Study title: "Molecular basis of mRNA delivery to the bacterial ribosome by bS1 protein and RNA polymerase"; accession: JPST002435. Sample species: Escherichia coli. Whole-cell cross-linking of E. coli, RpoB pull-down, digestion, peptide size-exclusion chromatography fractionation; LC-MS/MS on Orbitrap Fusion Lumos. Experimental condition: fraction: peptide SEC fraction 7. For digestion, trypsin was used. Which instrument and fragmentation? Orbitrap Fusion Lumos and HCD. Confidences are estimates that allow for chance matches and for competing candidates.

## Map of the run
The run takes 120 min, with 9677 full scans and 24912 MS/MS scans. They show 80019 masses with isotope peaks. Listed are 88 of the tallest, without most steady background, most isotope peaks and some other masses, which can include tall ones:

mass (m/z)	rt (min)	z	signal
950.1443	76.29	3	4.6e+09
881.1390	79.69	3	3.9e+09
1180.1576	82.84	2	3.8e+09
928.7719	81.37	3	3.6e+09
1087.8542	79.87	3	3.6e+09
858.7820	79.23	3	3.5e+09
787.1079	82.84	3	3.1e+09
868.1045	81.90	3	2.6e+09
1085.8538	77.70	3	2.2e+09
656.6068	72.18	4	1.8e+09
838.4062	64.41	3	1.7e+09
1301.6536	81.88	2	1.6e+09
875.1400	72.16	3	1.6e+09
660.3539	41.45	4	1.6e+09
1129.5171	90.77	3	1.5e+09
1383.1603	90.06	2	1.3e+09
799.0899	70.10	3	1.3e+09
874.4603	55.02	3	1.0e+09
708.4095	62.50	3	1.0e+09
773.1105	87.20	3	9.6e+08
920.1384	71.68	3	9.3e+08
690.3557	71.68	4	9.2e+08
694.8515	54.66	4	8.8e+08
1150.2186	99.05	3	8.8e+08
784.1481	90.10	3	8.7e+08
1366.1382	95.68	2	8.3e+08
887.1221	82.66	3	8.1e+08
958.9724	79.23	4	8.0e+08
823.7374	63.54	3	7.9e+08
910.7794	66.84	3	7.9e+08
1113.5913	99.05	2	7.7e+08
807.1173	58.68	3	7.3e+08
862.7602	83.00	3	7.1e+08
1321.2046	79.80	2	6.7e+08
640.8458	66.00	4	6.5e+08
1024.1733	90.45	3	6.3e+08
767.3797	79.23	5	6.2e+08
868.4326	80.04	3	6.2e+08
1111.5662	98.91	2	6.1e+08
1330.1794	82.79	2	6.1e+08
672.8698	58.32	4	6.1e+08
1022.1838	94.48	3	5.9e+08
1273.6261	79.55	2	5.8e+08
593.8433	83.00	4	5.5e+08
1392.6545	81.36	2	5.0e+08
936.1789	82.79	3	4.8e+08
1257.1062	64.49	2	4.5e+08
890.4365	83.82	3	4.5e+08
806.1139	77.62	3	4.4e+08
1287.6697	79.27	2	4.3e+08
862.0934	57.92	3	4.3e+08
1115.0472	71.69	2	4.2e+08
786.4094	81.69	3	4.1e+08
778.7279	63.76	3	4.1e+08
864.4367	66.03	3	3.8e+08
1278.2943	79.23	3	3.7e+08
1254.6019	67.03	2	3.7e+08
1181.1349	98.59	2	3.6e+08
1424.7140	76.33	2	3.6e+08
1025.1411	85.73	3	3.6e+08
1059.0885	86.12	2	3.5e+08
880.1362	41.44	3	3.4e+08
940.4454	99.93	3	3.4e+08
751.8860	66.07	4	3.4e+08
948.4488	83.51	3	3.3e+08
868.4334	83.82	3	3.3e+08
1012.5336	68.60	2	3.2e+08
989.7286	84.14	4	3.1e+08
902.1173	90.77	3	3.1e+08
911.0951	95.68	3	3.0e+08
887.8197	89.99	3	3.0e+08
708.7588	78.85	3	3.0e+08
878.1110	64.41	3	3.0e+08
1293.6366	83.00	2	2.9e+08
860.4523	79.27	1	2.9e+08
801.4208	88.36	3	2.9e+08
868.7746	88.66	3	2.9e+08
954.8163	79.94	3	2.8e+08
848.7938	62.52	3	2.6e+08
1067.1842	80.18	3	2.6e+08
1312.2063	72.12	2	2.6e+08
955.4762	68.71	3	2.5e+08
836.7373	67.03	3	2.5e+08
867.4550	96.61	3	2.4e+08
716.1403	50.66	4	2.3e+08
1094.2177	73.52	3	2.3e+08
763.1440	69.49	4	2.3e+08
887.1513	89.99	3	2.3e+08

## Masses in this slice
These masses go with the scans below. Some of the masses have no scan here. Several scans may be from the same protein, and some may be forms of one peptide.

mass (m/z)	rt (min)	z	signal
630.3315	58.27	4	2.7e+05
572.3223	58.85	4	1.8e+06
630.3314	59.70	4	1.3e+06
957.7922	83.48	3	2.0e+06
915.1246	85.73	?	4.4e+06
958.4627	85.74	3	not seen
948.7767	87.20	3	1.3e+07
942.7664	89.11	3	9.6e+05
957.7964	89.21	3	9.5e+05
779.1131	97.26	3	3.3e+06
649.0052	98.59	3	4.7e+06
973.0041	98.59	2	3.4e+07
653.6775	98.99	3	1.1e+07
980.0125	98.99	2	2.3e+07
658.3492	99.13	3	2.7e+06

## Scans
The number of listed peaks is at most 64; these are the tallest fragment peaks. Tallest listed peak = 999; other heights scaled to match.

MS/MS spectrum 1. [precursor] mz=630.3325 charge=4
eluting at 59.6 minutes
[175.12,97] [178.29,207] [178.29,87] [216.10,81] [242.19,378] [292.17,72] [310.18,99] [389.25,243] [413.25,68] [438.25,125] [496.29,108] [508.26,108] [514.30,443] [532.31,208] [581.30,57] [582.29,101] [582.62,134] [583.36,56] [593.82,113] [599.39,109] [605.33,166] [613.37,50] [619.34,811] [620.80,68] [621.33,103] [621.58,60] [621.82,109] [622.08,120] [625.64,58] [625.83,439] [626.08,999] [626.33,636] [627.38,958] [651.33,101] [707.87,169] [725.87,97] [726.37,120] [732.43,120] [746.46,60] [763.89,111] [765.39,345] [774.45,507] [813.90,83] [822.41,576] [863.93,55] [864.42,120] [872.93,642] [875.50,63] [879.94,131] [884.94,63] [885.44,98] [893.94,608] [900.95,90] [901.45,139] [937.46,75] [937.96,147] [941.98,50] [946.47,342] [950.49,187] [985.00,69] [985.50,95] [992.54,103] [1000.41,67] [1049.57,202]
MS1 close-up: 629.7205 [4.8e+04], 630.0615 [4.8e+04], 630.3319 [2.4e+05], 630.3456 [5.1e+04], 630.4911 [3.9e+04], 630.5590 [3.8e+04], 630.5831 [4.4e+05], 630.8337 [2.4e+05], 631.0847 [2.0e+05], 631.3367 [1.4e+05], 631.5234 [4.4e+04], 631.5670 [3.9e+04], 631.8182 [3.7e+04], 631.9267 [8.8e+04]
Top candidate: RIE(me)TLFTNDLDHGPYISE(me)TLR
ID confidence: tentative, 60%
Close rivals: R(me)IETLFTNDLDHGPYISE(me)TLR (speculative, 30%)
Localization is not certain.
Source protein: DNA-directed RNA polymerase subunit beta (rpoB, P0A8V4)
Marked peaks under the best match: 626.08 precursor-NH3^4, 627.38 b5, 619.34 y5, 872.93 y15^2, 626.33 precursor-NH3^4 isotope, 893.94 b15^2, 822.41 y14^2, 774.45 b6, 514.30 b4, 625.83 precursor-H2O^4, 765.39 y13^2, 946.47 y16^2, 389.25 y3, 532.31 y4, 1049.57 y9, 950.49 b16^2, 707.87 y12^2, 937.96 y16-NH3^2, 582.62 y15^3 isotope, 438.25 b7^2, 864.42 y15-NH3^2, 726.37 b12-H2O^2, 732.43 y6, 593.82 y10^2, 763.89 b13^2, 599.39 a5, 496.29 b4-H2O, 992.54 y8, 582.29 y15^3, 651.33 y11^2, 310.18 y5^2, 885.44 b15-NH3^2, 175.12 y1, 985.50 b17-NH3^2, 813.90 y14-NH3^2, 216.10 TN internal, 937.46 y16-H2O^2, 985.00 b17-H2O^2, 413.25 b3, 875.50 b7, 884.94 b15-H2O^2, 746.46 a6, 863.93 y15-H2O^2, 941.98 b16-NH3^2

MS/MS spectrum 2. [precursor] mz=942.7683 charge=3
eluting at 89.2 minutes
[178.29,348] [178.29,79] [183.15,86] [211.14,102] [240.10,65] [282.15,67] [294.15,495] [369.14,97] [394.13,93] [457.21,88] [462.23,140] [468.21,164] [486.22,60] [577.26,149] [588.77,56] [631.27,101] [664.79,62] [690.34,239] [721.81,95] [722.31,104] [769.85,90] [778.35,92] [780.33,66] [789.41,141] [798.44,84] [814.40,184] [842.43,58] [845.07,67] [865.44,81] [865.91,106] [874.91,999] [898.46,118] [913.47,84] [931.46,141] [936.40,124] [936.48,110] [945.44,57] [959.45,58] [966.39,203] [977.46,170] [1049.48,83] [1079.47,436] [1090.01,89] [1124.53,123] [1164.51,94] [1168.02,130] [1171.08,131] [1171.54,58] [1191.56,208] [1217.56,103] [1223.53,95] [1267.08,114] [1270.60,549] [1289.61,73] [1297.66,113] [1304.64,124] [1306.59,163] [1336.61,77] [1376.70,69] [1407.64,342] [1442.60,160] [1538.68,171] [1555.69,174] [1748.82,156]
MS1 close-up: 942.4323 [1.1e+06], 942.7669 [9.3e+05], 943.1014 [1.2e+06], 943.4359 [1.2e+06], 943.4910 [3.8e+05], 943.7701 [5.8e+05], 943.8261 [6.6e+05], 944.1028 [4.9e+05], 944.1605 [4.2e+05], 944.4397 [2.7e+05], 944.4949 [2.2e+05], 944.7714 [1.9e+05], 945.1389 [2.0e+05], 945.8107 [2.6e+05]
Top candidate: EQEVYMGEIPLMTDN(-nh3)GTFVINGTER
ID confidence: speculative, 20%
Close rivals: EQEVYMGEIPLMTDNGTFVIN(-nh3)GTER (speculative, 15%)
Localization is not certain.
Source protein: DNA-directed RNA polymerase subunit beta (rpoB, P0A8V4), if the peptide is right
Marked peaks under the best match: 1079.47 b9, 966.39 b8, 468.21 b4-H2O, 462.23 y4, 865.91 y16-NH3^2, 631.27 b5-H2O, 369.14 b3-H2O, 1289.61 b11, 780.33 b6, 240.10 b2-H2O, 486.22 b4

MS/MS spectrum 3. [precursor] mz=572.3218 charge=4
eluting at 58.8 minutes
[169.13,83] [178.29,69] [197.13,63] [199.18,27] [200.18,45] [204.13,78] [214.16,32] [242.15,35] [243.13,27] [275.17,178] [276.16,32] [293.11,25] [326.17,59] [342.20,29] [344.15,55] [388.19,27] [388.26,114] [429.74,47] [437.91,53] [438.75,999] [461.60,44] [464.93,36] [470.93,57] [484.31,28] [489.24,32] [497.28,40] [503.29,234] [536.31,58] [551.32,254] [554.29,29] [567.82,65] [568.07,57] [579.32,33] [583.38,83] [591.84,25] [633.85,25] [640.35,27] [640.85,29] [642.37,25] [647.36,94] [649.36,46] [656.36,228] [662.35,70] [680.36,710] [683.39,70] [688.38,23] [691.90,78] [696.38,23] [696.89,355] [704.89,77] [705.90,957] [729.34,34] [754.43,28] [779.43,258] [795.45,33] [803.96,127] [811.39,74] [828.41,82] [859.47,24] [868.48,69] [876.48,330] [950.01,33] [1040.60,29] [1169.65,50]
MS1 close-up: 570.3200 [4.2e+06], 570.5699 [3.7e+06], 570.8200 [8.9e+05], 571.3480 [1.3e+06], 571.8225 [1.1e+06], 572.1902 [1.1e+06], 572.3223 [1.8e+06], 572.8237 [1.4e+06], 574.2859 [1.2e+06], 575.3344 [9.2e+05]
Top candidate: QLEKDDVKLIEVPVEYIAGK
ID confidence: firm, 99%
Close rivals: n/a
Source protein: DNA-directed RNA polymerase subunit beta (rpoB, P0A8V4)
Marked peaks: 438.75 y8^2, 705.90 b12^2, 680.36 y6, 696.89 b12-H2O^2, 876.48 y8, 779.43 y7, 551.32 y5, 503.29 b13^3, 656.36 b11^2, 275.17 y3, 803.96 b14^2, 388.26 y4, 647.36 b11-H2O^2, 169.13 VP-CO internal, 828.41 b7, 204.13 y2, 811.39 b7-NH3, 662.35 y6-H2O, 868.48 b15^2, 567.82 precursor-H2O^4, 197.13 VP internal, 326.17 EVP internal, 536.31 b14^3, 470.93 b12^3, 568.07 precursor-NH3^4, 437.91 b11^3, 429.74 y8-H2O^2, 242.15 b2, 729.34 b6, 950.01 b16^2, 579.32 b15^3, 795.45 b14-NH3^2, 489.24 PVEY internal, 214.16 a2, 276.16 y5^2, 342.20 IEV internal, 484.31 KLIE internal, 754.43 b13^2, 243.13 LE internal, 591.84 b10^2, 293.11 EY internal, 859.47 b15-H2O^2

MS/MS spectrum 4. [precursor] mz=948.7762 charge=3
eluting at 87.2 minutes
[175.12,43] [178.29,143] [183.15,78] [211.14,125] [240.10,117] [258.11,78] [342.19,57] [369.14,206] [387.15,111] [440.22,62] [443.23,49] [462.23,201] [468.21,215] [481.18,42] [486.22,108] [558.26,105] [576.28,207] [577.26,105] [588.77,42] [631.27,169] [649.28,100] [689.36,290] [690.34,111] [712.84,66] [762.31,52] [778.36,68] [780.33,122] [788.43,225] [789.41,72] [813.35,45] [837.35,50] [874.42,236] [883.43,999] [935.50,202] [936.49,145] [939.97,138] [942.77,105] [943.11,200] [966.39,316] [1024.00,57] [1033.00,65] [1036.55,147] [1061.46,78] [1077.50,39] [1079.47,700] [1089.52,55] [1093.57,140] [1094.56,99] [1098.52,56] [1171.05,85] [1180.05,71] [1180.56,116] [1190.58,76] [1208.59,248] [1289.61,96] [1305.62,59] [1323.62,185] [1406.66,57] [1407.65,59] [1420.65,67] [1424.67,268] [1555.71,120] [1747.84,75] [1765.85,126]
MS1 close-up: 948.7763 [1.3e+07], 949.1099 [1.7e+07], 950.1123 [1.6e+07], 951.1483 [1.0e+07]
Top candidate: EQEVYMGEIPLMTDN(deam)GTFVINGTER
ID confidence: firm, 98%
Close rivals: n/a
Source protein: DNA-directed RNA polymerase subunit beta (rpoB, P0A8V4)
Marked peaks: 883.43 y16^2, 1079.47 b9, 966.39 b8, 689.36 y6, 1424.67 y13, 1208.59 y11, 874.42 y16-H2O^2, 788.43 y7, 468.21 b4-H2O, 576.28 y5, 369.14 b3-H2O, 935.50 y8, 462.23 y4, 943.11 precursor-NH3^3, 1323.62 y12, 631.27 b5-H2O, 1036.55 y9, 1093.57 y10, 939.97 y17^2, 1765.85 y16, 211.14 IP internal, 780.33 b6, 1555.71 y14, 240.10 b2-H2O, 1180.56 y21^2 isotope, 387.15 b3, 486.22 b4, 558.26 y5-H2O, 942.77 precursor-H2O^3, 649.28 b5, 1289.61 b11, 1171.05 y21-H2O^2, 183.15 IP-CO internal, 258.11 b2, 1061.46 b9-H2O, 1190.58 y11-H2O, 1747.84 y16-H2O, 1180.05 y21^2, 778.36 y14^2, 1420.65 b12, 712.84 y13^2, 1033.00 y19^2, 1305.62 y12-H2O, 1407.65 y13-NH3, 1406.66 y13-H2O, 1024.00 y19-H2O^2, 342.19 PLM internal, 1098.52 y20^2, 1089.52 y20-H2O^2, 762.31 b6-H2O, 837.35 b7, 443.23 PLMT internal, 175.12 y1, 481.18 YMGE internal

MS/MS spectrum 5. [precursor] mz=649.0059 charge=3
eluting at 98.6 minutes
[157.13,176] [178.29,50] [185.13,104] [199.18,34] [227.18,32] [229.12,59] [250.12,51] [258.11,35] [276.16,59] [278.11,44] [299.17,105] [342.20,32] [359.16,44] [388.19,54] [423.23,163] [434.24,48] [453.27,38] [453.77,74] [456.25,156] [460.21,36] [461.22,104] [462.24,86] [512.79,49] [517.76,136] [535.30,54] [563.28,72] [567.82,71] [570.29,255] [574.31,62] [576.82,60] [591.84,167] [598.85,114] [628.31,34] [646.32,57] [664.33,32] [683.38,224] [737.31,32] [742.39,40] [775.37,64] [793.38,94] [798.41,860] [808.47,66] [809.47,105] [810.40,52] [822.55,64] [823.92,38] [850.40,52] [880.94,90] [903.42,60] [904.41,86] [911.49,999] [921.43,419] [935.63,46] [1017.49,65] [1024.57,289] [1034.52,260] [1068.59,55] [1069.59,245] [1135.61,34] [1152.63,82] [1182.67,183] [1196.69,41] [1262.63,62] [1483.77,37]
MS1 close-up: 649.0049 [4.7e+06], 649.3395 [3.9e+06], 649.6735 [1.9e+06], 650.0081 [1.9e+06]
Top candidate: ALNYTTEQILDLFFEK
ID confidence: firm, 99%
Close rivals: n/a
Source protein: DNA-directed RNA polymerase subunit beta (rpoB, P0A8V4)
Marked peaks: 911.49 y7, 798.41 y6, 921.43 b8, 1024.57 y8, 1034.52 b9, 570.29 y4, 683.38 y5, 157.13 a2, 423.23 y3, 456.25 y7^2, 299.17 b3, 185.13 b2, 793.38 b7, 880.94 y14^2, 462.24 b4, 904.41 b8-NH3, 1152.63 y9, 563.28 b5, 567.82 y9-H2O^2, 1017.49 b9-NH3, 775.37 b7-H2O, 1262.63 b11, 576.82 y9^2, 903.42 b8-H2O, 276.16 y2, 229.12 LD internal, 646.32 b6-H2O, 250.12 NY-CO internal, 512.79 y8^2, 434.24 a4, 359.16 TEQ internal, 278.11 NY internal, 742.39 y12^2, 823.92 y13^2, 1483.77 y12, 460.21 TTEQ internal, 258.11 EQ internal, 1135.61 y9-NH3, 199.18 IL-CO internal, 342.20 ILD internal, 664.33 b6, 227.18 IL internal

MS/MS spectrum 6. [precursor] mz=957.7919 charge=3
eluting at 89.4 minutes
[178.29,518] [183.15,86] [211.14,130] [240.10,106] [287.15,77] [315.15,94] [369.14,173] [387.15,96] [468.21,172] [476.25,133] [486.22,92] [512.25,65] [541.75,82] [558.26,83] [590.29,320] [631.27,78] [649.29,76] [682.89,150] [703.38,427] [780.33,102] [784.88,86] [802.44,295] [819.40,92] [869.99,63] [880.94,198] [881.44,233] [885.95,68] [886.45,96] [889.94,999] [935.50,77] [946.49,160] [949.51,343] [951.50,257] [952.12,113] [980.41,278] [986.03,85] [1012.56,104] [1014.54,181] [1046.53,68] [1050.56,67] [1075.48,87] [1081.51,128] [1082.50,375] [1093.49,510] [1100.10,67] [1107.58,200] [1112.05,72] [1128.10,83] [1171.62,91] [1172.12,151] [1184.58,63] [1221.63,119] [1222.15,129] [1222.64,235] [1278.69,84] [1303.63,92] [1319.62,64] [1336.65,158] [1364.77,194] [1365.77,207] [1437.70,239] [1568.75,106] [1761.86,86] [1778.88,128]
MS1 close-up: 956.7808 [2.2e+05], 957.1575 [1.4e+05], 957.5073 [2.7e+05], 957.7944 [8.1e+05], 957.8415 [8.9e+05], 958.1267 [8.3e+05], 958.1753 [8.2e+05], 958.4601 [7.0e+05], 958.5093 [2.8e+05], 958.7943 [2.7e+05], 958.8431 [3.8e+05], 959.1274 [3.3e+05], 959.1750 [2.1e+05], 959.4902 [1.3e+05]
Relative to scan 4, the neutral mass is about 27.05 Da heavier. The peaks in common include that scan's b3, b4, b5 and b6. Moved by the same mass, divided by the ion's charge: scan 4's y19^2 to 1046.53, y20^2 to 1112.05.
Top candidate: EQEVYMGE(me)IPLMTDNGTFVINGTE(me)R
ID confidence: good, 85%
Close rivals: n/a
Source protein: DNA-directed RNA polymerase subunit beta (rpoB, P0A8V4)
Marked peaks: 889.94 y16^2, 1093.49 b9, 703.38 y6, 949.51 y8, 590.29 y5, 802.44 y7, 980.41 b8, 1437.70 y13, 881.44 y16-NH3^2, 1107.58 y10, 880.94 y16-H2O^2, 369.14 b3-H2O, 468.21 b4-H2O, 946.49 y17^2, 1336.65 y12, 476.25 y4, 211.14 IP internal, 1778.88 y16, 1221.63 y11, 952.12 precursor-NH3^3, 1568.75 y14, 240.10 b2-H2O, 780.33 b6, 387.15 b3, 1303.63 b11, 486.22 b4, 1075.48 b9-H2O, 784.88 y14^2, 1761.86 y16-NH3, 183.15 IP-CO internal, 558.26 PLMTD internal, 631.27 b5-H2O, 649.29 b5, 1112.05 y20^2, 1046.53 y19^2, 1050.56 y9, 1319.62 y12-NH3, 1184.58 y21-H2O^2

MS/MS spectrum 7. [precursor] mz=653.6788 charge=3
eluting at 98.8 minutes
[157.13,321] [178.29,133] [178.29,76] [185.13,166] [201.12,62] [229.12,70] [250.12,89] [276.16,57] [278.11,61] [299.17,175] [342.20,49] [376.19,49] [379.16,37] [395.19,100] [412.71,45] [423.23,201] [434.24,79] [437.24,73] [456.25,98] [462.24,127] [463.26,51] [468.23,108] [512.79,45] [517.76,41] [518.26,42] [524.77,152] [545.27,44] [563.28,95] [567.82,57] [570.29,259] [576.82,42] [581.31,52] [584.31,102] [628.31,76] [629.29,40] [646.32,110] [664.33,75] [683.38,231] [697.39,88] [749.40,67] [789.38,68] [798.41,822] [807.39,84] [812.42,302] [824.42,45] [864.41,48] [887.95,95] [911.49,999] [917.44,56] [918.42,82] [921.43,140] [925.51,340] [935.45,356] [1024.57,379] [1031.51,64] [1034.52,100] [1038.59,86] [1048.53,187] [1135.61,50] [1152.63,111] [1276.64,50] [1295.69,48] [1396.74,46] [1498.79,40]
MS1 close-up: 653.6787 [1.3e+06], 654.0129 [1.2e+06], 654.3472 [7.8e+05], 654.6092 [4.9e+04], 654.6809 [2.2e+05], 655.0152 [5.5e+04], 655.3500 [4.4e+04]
Compared with scan 5, the neutral mass is about 14.02 Da heavier. Shared peaks include scan 5's y5, y6, y7, y7^2, y8, y8^2, y9 and y9^2. Moved by the same mass, divided by the ion's charge: that scan's b7 to 807.39, b8 to 935.45, b9 to 1048.53, b11 to 1276.64, y12^2 to 749.40.
Top candidate: ALNYTTE(me)QILDLFFEK
ID confidence: good, 90%
Close rivals: n/a
Source protein: DNA-directed RNA polymerase subunit beta (rpoB, P0A8V4)
Marked peaks: 911.49 y7, 798.41 y6, 1024.57 y8, 935.45 b8, 157.13 a2, 570.29 y4, 683.38 y5, 423.23 y3, 1048.53 b9, 299.17 b3, 185.13 b2, 462.24 b4, 1152.63 y9, 646.32 b6-H2O, 456.25 y7^2, 887.95 y14^2, 563.28 b5, 250.12 NY-CO internal, 807.39 b7, 918.42 b8-NH3, 434.24 a4, 664.33 b6, 229.12 LD internal, 789.38 b7-H2O, 749.40 y12^2, 1031.51 b9-NH3, 201.12 LD-CO internal, 278.11 NY internal, 567.82 y9-H2O^2, 276.16 y2, 917.44 b8-H2O, 1276.64 b11, 1135.61 y9-NH3, 342.20 ILD internal, 376.19 DLF internal, 1295.69 y10, 1396.74 y11, 512.79 y8^2, 545.27 b5-H2O, 576.82 y9^2, 379.16 NYT internal

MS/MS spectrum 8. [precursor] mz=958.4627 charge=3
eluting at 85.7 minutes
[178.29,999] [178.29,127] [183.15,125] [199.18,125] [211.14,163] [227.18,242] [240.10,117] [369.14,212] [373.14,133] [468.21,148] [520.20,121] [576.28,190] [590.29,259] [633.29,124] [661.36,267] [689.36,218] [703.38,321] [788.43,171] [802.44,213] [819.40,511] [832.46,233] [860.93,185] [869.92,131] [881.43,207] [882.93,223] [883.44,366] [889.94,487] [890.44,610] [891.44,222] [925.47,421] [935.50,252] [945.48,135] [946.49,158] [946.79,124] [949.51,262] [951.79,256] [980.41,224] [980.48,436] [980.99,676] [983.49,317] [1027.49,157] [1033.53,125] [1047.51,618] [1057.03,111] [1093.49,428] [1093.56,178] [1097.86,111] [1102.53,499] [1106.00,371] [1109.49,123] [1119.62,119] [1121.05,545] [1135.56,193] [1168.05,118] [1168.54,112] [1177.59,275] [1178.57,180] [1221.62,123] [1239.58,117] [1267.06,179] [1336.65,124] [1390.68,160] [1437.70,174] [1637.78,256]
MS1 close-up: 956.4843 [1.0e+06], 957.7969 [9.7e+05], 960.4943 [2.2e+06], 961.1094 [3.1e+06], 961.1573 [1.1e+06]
Top candidate: not identified

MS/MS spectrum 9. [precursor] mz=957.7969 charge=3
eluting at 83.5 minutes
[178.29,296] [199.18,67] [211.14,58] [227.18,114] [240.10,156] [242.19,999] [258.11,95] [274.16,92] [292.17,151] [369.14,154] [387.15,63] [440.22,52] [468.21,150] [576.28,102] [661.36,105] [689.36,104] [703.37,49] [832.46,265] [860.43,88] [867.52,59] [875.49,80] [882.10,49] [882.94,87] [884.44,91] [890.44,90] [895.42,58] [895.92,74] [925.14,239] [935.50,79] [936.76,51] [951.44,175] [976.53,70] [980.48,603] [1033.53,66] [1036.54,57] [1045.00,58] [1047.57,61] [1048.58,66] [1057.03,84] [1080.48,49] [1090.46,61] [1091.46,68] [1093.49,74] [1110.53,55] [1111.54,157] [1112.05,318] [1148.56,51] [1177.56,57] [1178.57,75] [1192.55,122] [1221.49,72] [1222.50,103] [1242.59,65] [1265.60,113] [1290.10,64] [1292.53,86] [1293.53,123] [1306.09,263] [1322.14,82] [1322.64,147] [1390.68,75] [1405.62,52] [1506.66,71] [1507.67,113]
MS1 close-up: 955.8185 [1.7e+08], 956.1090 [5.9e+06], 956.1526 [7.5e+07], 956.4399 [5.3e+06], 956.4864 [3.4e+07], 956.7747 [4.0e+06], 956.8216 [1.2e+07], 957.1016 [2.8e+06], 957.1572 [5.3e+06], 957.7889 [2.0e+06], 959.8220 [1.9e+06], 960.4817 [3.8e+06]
Top candidate: no confident match

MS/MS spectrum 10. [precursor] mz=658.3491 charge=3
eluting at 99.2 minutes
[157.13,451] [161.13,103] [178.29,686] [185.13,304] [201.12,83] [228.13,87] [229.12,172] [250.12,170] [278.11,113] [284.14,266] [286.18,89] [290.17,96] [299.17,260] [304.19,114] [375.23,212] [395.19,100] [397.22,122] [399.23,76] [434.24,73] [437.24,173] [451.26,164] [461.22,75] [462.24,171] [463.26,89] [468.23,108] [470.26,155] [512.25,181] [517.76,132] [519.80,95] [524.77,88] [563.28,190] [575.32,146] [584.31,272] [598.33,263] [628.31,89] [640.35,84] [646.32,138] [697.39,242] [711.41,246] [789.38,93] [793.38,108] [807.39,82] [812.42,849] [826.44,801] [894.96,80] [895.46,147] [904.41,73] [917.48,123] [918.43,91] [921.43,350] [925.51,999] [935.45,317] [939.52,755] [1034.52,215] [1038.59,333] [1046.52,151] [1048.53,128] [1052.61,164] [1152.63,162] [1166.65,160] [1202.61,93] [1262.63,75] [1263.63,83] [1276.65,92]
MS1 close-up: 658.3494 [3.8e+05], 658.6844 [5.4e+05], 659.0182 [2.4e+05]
Compared with scan 7, this peptide measures about 14.01 Da heavier. The peaks in common include that scan's b2, b3, b4, b5, b7, b8, b9 and b11. Shifted by that mass: that scan's y2 to 290.17, y3 to 437.24, y4 to 584.31, y5 to 697.39, y6 to 812.42.
Top candidate: ALNYTTE(me)QILDLFFE(me)K
ID confidence: fair, 70%
Close rivals: ALNYTTE(me)QILDLFFEK(me) (speculative, 20%)
Localization is not certain.
Source protein: DNA-directed RNA polymerase subunit beta (rpoB, P0A8V4)
Marked peaks under the best match: 925.51 y7, 812.42 y6, 157.13 a2, 1038.59 y8, 935.45 b8, 185.13 b2, 584.31 y4, 299.17 b3, 697.39 y5, 563.28 b5, 437.24 y3, 229.12 LD internal, 462.24 b4, 250.12 NY-CO internal, 1166.65 y9, 470.26 QILD internal, 895.46 y14^2 isotope, 646.32 b6-H2O, 1048.53 b9, 278.11 NY internal, 290.17 y2, 519.80 y8^2, 789.38 b7-H2O, 1276.65 b11, 918.43 b8-NH3, 463.26 y7^2, 228.13 LN internal, 201.12 LD-CO internal, 807.39 b7, 894.96 y14^2, 434.24 a4

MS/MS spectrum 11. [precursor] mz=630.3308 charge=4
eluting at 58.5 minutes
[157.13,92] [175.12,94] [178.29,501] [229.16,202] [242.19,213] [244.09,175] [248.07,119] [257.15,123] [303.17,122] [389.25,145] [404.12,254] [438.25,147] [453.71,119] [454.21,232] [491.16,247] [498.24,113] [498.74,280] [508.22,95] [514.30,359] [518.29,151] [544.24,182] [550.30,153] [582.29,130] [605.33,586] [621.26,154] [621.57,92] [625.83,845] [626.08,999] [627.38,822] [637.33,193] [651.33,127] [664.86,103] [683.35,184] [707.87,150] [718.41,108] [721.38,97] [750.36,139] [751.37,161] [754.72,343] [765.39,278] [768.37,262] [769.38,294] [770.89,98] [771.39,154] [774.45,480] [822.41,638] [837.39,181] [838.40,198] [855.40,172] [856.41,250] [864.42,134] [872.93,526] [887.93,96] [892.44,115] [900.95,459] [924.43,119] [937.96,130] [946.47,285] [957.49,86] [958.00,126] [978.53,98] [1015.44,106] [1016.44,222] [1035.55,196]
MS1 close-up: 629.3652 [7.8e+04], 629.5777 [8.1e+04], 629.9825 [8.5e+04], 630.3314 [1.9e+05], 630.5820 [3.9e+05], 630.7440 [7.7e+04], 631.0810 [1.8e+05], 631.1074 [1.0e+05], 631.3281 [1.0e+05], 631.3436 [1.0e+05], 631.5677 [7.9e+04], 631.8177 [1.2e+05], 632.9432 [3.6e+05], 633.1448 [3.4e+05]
Top candidate: not identified

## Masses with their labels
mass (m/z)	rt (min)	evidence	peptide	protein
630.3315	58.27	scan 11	not assigned	-
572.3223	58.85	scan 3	QLEKDDVKLIEVPVEYIAGK	rpoB
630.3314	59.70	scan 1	RIE(me)TLFTNDLDHGPYISE(me)TLR (site uncertain)	rpoB
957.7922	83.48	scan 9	not assigned	-
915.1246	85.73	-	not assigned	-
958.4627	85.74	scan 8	not assigned	-
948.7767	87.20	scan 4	EQEVYMGEIPLMTDN(deam)GTFVINGTER	rpoB
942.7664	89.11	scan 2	EQEVYMGEIPLMTDN(-nh3)GTFVINGTER (only a guess)	rpoB, if the peptide is right
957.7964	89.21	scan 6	EQEVYMGE(me)IPLMTDNGTFVINGTE(me)R	rpoB
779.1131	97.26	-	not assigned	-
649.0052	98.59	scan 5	ALNYTTEQILDLFFEK	rpoB
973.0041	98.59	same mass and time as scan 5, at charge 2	ALNYTTEQILDLFFEK	rpoB
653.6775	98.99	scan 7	ALNYTTE(me)QILDLFFEK	rpoB
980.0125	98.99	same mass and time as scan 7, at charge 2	ALNYTTE(me)QILDLFFEK	rpoB
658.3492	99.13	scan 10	ALNYTTE(me)QILDLFFE(me)K (site uncertain)	rpoB

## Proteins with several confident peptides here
- Scans 1, 3, 4, 5, 6, 7 and 10: 4 peptides of DNA-directed RNA polymerase subunit beta (rpoB, P0A8V4). These scans cover residues 119-143, 212-227, 276-295 and 332-352 of its 1342 residues. Scan 2 may belong here too.